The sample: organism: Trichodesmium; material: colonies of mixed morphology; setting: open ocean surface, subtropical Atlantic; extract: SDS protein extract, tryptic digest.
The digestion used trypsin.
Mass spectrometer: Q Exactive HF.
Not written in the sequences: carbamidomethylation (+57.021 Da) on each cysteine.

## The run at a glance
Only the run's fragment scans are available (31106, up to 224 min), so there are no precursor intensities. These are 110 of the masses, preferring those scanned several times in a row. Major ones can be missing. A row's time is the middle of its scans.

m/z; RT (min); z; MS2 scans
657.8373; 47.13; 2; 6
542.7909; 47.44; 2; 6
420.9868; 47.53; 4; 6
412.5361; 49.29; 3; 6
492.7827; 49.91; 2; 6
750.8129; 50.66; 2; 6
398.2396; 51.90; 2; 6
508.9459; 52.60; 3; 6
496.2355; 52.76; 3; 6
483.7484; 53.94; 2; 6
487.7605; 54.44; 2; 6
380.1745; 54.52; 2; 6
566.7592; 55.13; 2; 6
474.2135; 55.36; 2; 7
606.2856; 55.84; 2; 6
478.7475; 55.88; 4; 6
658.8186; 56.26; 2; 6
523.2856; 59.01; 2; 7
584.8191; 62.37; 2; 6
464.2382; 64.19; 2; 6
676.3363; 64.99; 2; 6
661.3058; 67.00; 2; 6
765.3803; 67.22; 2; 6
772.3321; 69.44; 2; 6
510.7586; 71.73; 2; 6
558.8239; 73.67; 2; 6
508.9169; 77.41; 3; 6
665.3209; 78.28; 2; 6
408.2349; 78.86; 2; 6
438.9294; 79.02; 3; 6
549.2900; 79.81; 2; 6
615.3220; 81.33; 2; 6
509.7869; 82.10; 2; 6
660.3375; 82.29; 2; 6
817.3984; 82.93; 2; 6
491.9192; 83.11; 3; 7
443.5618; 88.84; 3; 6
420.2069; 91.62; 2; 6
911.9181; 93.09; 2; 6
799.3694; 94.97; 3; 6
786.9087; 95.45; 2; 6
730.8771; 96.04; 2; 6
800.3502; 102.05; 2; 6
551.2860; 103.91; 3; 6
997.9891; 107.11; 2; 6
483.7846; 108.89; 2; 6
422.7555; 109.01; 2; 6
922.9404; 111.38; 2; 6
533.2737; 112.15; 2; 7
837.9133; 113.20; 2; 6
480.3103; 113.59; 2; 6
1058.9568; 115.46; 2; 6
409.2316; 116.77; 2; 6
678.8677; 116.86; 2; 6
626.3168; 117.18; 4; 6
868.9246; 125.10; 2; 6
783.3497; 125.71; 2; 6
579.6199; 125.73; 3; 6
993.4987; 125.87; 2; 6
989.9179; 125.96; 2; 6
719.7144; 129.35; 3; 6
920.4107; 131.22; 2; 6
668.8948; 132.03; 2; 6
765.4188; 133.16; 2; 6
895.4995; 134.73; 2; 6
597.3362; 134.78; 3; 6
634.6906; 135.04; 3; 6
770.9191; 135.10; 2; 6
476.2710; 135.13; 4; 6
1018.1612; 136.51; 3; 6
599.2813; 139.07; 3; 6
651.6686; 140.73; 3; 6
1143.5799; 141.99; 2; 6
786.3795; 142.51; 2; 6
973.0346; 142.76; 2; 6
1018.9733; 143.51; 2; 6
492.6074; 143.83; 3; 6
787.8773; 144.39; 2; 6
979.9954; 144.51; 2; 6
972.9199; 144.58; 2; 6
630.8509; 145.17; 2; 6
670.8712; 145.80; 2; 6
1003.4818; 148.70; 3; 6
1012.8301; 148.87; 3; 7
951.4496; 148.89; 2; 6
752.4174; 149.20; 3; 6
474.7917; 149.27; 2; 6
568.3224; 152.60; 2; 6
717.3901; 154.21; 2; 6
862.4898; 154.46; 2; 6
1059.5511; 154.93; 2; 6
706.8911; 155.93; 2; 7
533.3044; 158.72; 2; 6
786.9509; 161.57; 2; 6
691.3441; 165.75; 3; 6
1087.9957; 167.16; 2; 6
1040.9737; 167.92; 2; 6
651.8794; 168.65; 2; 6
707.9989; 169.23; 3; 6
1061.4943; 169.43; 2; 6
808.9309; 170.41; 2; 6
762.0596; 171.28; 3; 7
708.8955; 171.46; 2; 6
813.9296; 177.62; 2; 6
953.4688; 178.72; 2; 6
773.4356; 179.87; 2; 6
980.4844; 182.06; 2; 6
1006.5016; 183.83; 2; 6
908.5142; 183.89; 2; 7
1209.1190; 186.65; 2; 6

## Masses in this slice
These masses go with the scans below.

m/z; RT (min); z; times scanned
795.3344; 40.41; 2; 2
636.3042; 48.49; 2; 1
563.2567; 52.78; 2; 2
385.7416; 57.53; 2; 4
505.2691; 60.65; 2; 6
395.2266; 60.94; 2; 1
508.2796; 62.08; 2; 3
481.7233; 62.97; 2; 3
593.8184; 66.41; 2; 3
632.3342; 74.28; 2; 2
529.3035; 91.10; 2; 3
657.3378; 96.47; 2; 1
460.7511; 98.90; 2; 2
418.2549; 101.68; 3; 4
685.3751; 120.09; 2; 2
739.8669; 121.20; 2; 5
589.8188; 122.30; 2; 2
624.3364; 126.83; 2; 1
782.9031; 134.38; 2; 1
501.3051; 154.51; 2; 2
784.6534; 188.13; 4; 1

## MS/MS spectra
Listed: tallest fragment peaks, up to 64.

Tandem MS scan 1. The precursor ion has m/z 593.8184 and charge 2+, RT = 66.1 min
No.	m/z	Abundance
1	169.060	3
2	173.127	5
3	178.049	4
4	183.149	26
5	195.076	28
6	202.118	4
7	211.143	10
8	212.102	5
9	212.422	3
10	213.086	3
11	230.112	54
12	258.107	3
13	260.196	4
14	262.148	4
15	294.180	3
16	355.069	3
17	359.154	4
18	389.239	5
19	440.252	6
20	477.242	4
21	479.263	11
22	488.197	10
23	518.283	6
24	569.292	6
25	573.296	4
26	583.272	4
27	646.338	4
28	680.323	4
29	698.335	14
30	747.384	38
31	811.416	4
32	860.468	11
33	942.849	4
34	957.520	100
Marked peaks: 260.196 is y2, 389.239 is y3, 518.283 is y4, 646.338 is y5, 747.384 is y6, 860.468 is y7, 957.520 is y8, 479.263 is y8(2+), 230.112 is b2, 440.252 is b4, 212.102 is b2-H2O, 213.086 is b2-NH3, 202.118 is a2, 183.149 is internal PI-CO, 211.143 is internal PI, 258.107 is internal QE, 359.154 is internal TQE, 488.197 is internal TQEE, 569.292 is internal PITQE, 698.335 is internal PITQEE
Likeliest peptide: TQPITQEELK
Est. probability: 0.99
Not ruled out: none close

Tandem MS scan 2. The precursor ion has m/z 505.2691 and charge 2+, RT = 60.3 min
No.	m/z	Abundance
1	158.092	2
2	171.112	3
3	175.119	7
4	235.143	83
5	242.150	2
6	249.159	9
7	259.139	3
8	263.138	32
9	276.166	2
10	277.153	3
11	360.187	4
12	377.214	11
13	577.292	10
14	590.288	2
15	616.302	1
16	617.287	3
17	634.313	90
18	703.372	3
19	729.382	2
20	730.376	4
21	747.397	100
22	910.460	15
Marked peaks: 175.119 is y1, 276.166 is y2, 377.214 is y3, 577.292 is y5, 634.313 is y6, 747.397 is y7, 910.460 is y8, 263.138 is b2, 158.092 is y1-NH3, 259.139 is y2-NH3, 360.187 is y3-NH3, 616.302 is y6-H2O, 617.287 is y6-NH3, 729.382 is y7-H2O, 730.376 is y7-NH3, 235.143 is a2, 171.112 is internal LG, 242.150 is internal LGA, 249.159 is internal YL-CO, 277.153 is internal YL
Likeliest peptide: VYLGAETTR
Est. probability: 0.99
Not ruled out: none close

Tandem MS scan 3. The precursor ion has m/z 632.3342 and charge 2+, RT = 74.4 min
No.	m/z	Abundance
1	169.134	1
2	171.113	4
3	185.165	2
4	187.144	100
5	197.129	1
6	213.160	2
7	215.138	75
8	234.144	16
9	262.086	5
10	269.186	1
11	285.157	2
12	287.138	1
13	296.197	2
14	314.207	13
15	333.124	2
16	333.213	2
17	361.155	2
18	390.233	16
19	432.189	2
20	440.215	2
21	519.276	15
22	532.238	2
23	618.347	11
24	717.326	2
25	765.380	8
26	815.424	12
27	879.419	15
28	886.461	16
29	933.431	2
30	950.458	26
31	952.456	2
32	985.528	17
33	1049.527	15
Marked peaks: 234.144 is y2, 333.213 is y3, 390.233 is y4, 519.276 is y5, 618.347 is y6, 765.380 is y7, 879.419 is y8, 440.215 is y8(2+), 950.458 is y9, 1049.527 is y10, 215.138 is b2, 314.207 is b3, 815.424 is y8-CH4SO, 886.461 is y9-CH4SO, 933.431 is y9-NH3, 985.528 is y10-CH4SO, 197.129 is b2-H2O, 296.197 is b3-H2O, 187.144 is a2, 171.113 is internal VA, 185.165 is internal LV-CO, 213.160 is internal LV, 262.086 is internal NM(+15.99), 285.157 is internal VAN, 333.124 is internal ANM(+15.99), 361.155 is internal NM(+15.99)V, 432.189 is internal VANM(+15.99)
Likeliest peptide: TLVANM(+15.99)VEGVSK
Est. probability: 0.99
Not ruled out: none close

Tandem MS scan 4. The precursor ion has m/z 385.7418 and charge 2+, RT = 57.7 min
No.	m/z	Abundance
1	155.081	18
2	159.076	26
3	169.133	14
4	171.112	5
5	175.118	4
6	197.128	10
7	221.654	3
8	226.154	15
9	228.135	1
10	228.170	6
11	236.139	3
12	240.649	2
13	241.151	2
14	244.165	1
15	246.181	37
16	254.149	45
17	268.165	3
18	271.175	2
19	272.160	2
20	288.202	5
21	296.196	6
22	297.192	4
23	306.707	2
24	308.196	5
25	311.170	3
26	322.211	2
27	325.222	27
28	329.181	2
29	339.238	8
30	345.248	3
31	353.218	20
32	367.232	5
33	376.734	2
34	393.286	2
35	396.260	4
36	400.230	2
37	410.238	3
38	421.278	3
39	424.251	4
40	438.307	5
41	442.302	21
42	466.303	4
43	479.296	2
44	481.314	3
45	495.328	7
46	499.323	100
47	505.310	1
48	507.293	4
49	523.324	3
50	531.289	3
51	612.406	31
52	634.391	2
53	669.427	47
Marked peaks: 246.181 is y2, 345.248 is y3, 442.302 is y4, 221.654 is y4(2+), 499.323 is y5, 612.406 is y6, 306.707 is y6(2+), 669.427 is y7, 159.076 is b2, 272.160 is b3, 329.181 is b4, 228.170 is y2-H2O, 254.149 is b3-H2O, 311.170 is b4-H2O, 507.293 is b6-H2O, 244.165 is a3, 376.734 is precursor-H2O(2+), 155.081 is internal GP, 169.133 is internal PV-CO, 171.112 is internal GI, 197.128 is internal PV, 228.135 is internal GIG, 268.165 is internal IGP, 296.196 is internal PVV, 353.218 is internal GPVV, 367.232 is internal IGPV
Likeliest peptide: TGIGPVVK
Est. probability: 0.99
Not ruled out: none close

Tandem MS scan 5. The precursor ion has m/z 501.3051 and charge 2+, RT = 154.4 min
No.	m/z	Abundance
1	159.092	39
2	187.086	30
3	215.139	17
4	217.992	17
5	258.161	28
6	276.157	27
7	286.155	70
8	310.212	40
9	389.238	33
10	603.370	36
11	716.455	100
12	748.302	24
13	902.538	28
Marked peaks: 276.157 is y2, 389.238 is y3, 603.370 is y5, 716.455 is y6, 902.538 is y7, 286.155 is b2, 258.161 is a2, 215.139 is internal IT, 159.092 is imm(W)
Likeliest peptide: VWITLLEK
Est. probability: 0.99
Not ruled out: none close

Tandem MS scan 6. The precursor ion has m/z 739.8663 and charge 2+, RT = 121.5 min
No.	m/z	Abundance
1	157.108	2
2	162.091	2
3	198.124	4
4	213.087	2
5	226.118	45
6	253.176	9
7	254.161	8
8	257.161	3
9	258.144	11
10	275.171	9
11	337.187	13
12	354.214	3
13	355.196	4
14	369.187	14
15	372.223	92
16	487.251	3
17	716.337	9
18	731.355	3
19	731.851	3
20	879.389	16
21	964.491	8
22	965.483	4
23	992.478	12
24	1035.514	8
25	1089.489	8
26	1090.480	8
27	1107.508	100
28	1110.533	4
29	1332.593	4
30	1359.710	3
Marked peaks: nothing assigned
Likeliest peptide: unknown

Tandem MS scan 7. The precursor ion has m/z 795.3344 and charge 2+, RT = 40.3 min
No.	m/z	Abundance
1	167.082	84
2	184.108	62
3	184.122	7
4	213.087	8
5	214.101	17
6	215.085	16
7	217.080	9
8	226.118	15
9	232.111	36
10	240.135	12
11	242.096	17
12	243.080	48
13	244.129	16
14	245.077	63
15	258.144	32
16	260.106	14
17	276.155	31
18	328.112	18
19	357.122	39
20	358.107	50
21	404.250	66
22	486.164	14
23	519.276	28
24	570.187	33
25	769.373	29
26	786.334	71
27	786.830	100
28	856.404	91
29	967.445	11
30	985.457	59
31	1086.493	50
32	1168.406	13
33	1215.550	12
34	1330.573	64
Marked peaks: nothing assigned
Likeliest peptide: unknown

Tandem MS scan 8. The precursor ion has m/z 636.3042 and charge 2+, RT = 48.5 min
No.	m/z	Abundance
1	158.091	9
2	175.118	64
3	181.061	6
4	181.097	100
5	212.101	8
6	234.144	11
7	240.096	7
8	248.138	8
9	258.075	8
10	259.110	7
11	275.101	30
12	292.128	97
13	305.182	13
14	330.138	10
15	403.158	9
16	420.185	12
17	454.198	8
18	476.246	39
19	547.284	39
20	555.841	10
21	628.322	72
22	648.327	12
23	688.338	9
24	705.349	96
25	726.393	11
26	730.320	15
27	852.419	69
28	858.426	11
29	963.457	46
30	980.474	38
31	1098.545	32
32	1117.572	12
Marked peaks: 234.144 is y2, 305.182 is y3, 476.246 is y5, 547.284 is y6, 648.327 is y7, 705.349 is y8, 852.419 is y9, 980.474 is y10, 292.128 is b2, 420.185 is b3, 963.457 is y10-NH3, 275.101 is b2-NH3, 403.158 is b3-NH3, 330.138 is internal GNAS
Likeliest peptide: YQQFGTAGNASK
Est. probability: 0.99
Not ruled out: none close

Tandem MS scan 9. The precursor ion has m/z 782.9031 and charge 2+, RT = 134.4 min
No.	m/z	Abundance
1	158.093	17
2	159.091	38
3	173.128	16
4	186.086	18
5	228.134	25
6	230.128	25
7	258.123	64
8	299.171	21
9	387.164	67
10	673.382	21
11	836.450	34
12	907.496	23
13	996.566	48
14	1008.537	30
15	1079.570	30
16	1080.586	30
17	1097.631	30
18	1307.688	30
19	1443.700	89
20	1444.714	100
Marked peaks: 673.382 is y6, 836.450 is y7, 907.496 is y8, 1008.537 is y9, 1079.570 is y10, 1307.688 is y12, 258.123 is b2, 387.164 is b3, 230.128 is a2, 228.134 is internal QV, 299.171 is internal GLQ, 159.091 is imm(W)
Likeliest peptide: WAEVATAYGLQVEK
Est. probability: 0.99
Not ruled out: none close

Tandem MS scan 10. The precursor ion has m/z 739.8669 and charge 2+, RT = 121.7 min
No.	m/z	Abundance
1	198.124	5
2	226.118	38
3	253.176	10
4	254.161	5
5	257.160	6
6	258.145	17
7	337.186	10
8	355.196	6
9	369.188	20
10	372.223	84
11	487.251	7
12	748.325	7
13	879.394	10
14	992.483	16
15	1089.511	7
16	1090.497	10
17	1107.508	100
Marked peaks: nothing assigned
Likeliest peptide: unidentified

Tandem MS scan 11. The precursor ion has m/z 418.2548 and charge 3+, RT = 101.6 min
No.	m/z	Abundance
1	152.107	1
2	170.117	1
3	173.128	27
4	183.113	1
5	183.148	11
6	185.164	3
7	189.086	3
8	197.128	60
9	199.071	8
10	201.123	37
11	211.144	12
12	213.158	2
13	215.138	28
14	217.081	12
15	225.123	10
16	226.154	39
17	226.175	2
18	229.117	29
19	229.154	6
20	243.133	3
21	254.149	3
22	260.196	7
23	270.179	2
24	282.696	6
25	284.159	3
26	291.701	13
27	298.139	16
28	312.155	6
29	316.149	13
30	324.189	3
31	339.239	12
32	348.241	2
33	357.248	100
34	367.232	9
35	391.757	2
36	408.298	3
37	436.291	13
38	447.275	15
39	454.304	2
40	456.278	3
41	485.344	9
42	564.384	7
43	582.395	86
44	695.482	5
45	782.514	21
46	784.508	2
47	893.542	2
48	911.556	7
Marked peaks: nothing assigned
Likeliest peptide: unassigned

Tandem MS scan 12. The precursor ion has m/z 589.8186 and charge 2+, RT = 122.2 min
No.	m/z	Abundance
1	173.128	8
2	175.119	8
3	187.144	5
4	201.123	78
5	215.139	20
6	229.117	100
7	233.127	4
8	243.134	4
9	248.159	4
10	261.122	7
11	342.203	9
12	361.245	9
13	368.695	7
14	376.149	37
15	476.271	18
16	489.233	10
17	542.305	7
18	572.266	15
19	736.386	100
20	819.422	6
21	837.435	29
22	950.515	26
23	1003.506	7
Marked peaks: 248.159 is y2, 361.245 is y3, 476.271 is y4, 736.386 is y6, 368.695 is y6(2+), 837.435 is y7, 950.515 is y8, 229.117 is b2, 342.203 is b3, 819.422 is y7-H2O, 201.123 is a2, 187.144 is internal LT-CO, 215.139 is internal LT, 233.127 is internal PY-CO, 243.134 is internal EL, 261.122 is internal PY, 376.149 is internal PYD, 489.233 is internal PYDL
Likeliest peptide: VELTPYDLTK
Est. probability: 0.99
Not ruled out: none close

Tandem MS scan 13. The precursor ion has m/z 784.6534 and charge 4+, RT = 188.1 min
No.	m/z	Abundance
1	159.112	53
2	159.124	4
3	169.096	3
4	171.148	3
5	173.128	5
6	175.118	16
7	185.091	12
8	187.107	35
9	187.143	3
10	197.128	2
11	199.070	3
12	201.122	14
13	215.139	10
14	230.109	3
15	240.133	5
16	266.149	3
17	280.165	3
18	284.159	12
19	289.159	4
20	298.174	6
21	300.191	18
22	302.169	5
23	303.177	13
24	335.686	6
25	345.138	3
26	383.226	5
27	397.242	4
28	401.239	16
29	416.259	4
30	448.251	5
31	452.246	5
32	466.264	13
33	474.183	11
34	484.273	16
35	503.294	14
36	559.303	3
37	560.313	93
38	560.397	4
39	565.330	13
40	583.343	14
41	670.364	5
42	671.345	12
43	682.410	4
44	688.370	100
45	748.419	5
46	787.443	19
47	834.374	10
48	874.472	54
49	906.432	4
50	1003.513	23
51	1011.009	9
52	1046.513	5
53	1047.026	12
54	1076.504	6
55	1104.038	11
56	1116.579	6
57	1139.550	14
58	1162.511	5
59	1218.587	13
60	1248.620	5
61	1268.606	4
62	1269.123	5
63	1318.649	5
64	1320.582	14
Marked peaks: 175.118 is y1, 303.177 is y2, 416.259 is y3, 503.294 is y4, 560.313 is y5, 688.370 is y6, 787.443 is y7, 874.472 is y8, 1003.513 is y9, 1318.649 is y12, 187.107 is b2, 300.191 is b3, 671.345 is y6-NH3, 335.686 is y6-H2O(2+), 169.096 is b2-H2O, 159.112 is a2, 173.128 is internal LS-CO, 185.091 is internal PS, 201.122 is internal LS, 284.159 is internal LST-H2O, 302.169 is internal LST, 345.138 is internal ASAD, 401.239 is internal VLST
Likeliest peptide: SVLSTTVASADLAGRFPSGSDLESVQGSLQR
Est. probability: 0.85
Not ruled out: none close

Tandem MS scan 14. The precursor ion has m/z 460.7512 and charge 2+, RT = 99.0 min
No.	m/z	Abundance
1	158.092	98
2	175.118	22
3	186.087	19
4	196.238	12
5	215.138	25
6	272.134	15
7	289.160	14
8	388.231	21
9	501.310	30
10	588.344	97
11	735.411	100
Marked peaks: 175.118 is y1, 289.160 is y2, 388.231 is y3, 501.310 is y4, 588.344 is y5, 735.411 is y6, 186.087 is b2, 272.134 is y2-NH3, 158.092 is a2
Likeliest peptide: NAFSLVNR
Est. probability: 0.99
Not ruled out: none close

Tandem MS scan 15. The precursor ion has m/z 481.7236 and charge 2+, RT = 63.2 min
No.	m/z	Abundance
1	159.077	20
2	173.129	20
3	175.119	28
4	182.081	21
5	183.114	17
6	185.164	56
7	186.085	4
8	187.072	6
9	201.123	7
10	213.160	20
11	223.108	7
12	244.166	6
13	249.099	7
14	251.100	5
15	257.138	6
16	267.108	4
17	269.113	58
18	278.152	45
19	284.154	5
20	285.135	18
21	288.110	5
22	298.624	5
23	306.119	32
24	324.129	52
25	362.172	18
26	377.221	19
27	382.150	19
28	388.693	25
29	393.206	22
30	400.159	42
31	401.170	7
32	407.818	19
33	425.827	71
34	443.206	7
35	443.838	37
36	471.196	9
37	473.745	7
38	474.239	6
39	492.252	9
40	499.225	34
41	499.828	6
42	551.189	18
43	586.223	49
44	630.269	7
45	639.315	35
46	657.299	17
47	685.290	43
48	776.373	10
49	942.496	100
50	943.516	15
Marked peaks: 278.152 is y2, 377.221 is y3, 492.252 is y4, 639.315 is y5, 776.373 is y6, 388.693 is y6(2+), 187.072 is b2, 324.129 is b3, 471.196 is b4, 586.223 is b5, 685.290 is b6, 474.239 is y4-H2O, 306.119 is b3-H2O, 159.077 is a2, 443.206 is a4, 657.299 is a6, 362.172 is internal FDV, 400.159 is internal HFD, 499.225 is internal HFDV
Likeliest peptide: GEHFDVMK
Est. probability: 0.99
Not ruled out: none close

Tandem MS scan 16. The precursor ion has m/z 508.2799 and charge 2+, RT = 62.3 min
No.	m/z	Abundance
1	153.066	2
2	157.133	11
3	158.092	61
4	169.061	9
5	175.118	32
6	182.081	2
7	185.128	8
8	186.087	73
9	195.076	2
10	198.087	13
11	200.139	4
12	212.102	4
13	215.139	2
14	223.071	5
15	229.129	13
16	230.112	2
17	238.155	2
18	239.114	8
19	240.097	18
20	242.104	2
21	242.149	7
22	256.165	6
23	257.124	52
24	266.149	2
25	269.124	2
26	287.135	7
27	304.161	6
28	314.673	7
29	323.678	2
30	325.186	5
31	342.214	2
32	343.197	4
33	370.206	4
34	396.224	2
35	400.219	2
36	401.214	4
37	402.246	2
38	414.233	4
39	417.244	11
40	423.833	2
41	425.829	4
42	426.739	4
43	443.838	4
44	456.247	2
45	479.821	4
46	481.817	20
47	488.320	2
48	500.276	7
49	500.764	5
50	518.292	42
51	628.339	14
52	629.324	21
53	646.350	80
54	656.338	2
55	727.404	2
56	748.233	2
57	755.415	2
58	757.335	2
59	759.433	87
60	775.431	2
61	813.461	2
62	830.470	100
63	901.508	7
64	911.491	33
Marked peaks: 175.118 is y1, 304.161 is y2, 417.244 is y3, 518.292 is y4, 646.350 is y5, 323.678 is y5(2+), 759.433 is y6, 830.470 is y7, 901.508 is y8, 186.087 is b2, 257.124 is b3, 370.206 is b4, 287.135 is y2-NH3, 400.219 is y3-NH3, 500.276 is y4-H2O, 628.339 is y5-H2O, 629.324 is y5-NH3, 314.673 is y5-H2O(2+), 169.061 is b2-NH3, 239.114 is b3-H2O, 240.097 is b3-NH3, 158.092 is a2, 229.129 is a3, 342.214 is a4, 157.133 is internal AI-CO, 185.128 is internal AI, 212.102 is internal QT-H2O, 215.139 is internal TI, 230.112 is internal QT, 242.149 is internal IQ, 256.165 is internal AAI, 325.186 is internal IQT-H2O, 343.197 is internal IQT, 414.233 is internal AIQT
Likeliest peptide: NAAIQTIER
Est. probability: 0.99
Not ruled out: none close

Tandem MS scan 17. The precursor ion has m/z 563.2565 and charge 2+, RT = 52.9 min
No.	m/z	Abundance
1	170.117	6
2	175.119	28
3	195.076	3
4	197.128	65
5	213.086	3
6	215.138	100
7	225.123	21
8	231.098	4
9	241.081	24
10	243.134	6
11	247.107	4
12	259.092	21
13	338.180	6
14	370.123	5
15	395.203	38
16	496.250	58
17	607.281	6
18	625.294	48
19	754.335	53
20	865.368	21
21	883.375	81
Marked peaks: 175.119 is y1, 338.180 is y2, 395.203 is y3, 496.250 is y4, 625.294 is y5, 754.335 is y6, 883.375 is y7, 243.134 is b2, 607.281 is y5-H2O, 865.368 is y7-H2O, 225.123 is b2-H2O, 215.138 is a2, 213.086 is internal ET-H2O, 231.098 is internal ET, 241.081 is internal EE-H2O, 259.092 is internal EE
Likeliest peptide: EIEEETGYR
Est. probability: 0.99
Not ruled out: none close

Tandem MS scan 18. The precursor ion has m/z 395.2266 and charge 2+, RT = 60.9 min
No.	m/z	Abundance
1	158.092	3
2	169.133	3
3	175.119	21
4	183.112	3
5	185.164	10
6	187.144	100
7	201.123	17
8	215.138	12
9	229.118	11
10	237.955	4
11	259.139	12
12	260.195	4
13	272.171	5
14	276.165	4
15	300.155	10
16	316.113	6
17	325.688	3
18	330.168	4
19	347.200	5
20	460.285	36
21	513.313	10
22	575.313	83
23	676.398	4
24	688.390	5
Marked peaks: 175.119 is y1, 276.165 is y2, 347.200 is y3, 460.285 is y4, 575.313 is y5, 688.390 is y6, 215.138 is b2, 330.168 is b3, 158.092 is y1-NH3, 259.139 is y2-NH3, 187.144 is a2, 201.123 is internal ID-CO, 229.118 is internal ID, 300.155 is internal DLA
Likeliest peptide: TIDLATR
Est. probability: 0.99
Not ruled out: none close

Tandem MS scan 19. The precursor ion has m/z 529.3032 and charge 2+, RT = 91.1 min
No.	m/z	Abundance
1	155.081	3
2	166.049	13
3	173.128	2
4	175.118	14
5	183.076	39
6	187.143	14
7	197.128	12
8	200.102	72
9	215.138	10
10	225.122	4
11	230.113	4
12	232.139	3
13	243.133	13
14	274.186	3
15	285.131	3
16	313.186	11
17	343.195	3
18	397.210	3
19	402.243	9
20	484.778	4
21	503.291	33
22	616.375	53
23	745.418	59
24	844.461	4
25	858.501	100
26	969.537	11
Marked peaks: 175.118 is y1, 274.186 is y2, 402.243 is y3, 503.291 is y4, 616.375 is y5, 745.418 is y6, 858.501 is y7, 200.102 is b2, 313.186 is b3, 969.537 is y8-NH3, 484.778 is y8-H2O(2+), 183.076 is b2-NH3, 187.143 is internal LT-CO, 197.128 is internal LT-H2O, 215.138 is internal LT, 225.122 is internal LE-H2O, 230.113 is internal TQ, 243.133 is internal LE, 343.195 is internal LTQ
Likeliest peptide: AQLELTQVR
Est. probability: 0.99
Not ruled out: none close

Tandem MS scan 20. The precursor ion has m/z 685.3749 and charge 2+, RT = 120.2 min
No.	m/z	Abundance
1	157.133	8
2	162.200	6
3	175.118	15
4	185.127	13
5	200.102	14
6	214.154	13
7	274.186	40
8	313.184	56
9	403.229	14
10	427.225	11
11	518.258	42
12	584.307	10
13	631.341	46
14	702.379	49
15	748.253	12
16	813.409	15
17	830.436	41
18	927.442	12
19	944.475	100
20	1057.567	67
Marked peaks: 175.118 is y1, 274.186 is y2, 403.229 is y3, 518.258 is y4, 631.341 is y5, 702.379 is y6, 830.436 is y7, 944.475 is y8, 1057.567 is y9, 185.127 is b2, 313.184 is b3, 813.409 is y7-NH3, 927.442 is y8-NH3, 584.307 is y10-H2O(2+), 157.133 is a2, 200.102 is internal AQ
Likeliest peptide: IAQLNQAIDEVR
Est. probability: 0.99
Not ruled out: none close

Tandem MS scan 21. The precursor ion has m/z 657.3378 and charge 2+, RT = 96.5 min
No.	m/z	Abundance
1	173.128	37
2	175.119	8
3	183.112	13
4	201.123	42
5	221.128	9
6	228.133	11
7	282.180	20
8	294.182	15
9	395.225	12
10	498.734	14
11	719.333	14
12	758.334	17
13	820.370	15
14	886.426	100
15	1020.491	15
Marked peaks: 294.182 is y2, 395.225 is y3, 886.426 is y8, 201.123 is b2, 719.333 is b7, 820.370 is b8, 1020.491 is b10, 498.734 is y9-H2O(2+), 183.112 is b2-H2O, 282.180 is b3-H2O, 173.128 is a2, 228.133 is internal VQ
Likeliest peptide: VTVQPGDTVTFK + a sodium ion in place of a proton (+21.982 Da) (site open)
Est. probability: 0.90
Not ruled out: none close

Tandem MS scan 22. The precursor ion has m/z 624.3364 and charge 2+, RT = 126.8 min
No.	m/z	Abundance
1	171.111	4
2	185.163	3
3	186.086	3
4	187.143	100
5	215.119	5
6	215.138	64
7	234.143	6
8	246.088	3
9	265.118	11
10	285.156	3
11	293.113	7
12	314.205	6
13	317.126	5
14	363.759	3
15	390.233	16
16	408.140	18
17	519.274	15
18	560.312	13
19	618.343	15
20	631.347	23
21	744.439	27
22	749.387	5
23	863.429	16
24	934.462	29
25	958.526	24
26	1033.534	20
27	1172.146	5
Compared with scan 3, this peptide measures about 16.00 Da lighter. Shared peaks include scan 3's b2, b3, y2, y4, y5 and y6. Moved by the same mass: scan 3's y7 to 749.387, y8 to 863.429, y9 to 934.462, y10 to 1033.534.
Marked peaks: 234.143 is y2, 390.233 is y4, 519.274 is y5, 618.343 is y6, 749.387 is y7, 863.429 is y8, 934.462 is y9, 1033.534 is y10, 215.138 is b2, 314.205 is b3, 187.143 is a2, 171.111 is internal VA, 186.086 is internal AN, 246.088 is internal NM, 285.156 is internal VAN, 317.126 is internal ANM
Likeliest peptide: TLVANMVEGVSK
Est. probability: 0.99
Not ruled out: none close

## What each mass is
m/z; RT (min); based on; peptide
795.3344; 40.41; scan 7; not assigned
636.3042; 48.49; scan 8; YQQFGTAGNASK
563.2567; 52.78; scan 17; EIEEETGYR
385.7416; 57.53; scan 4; TGIGPVVK
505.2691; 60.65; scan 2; VYLGAETTR
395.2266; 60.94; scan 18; TIDLATR
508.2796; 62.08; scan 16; NAAIQTIER
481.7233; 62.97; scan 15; GEHFDVMK
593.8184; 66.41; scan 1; TQPITQEELK
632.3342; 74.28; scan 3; TLVANM(+15.99)VEGVSK
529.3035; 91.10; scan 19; AQLELTQVR
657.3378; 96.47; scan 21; VTVQPGDTVTFK and a sodium ion in place of a proton (+21.982 Da), position not fixed by the fragments
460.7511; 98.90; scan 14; NAFSLVNR
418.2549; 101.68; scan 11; not assigned
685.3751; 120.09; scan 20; IAQLNQAIDEVR
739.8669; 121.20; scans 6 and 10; not assigned
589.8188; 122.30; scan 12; VELTPYDLTK
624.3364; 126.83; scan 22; TLVANMVEGVSK
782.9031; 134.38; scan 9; WAEVATAYGLQVEK
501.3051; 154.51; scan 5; VWITLLEK
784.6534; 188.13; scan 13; SVLSTTVASADLAGRFPSGSDLESVQGSLQR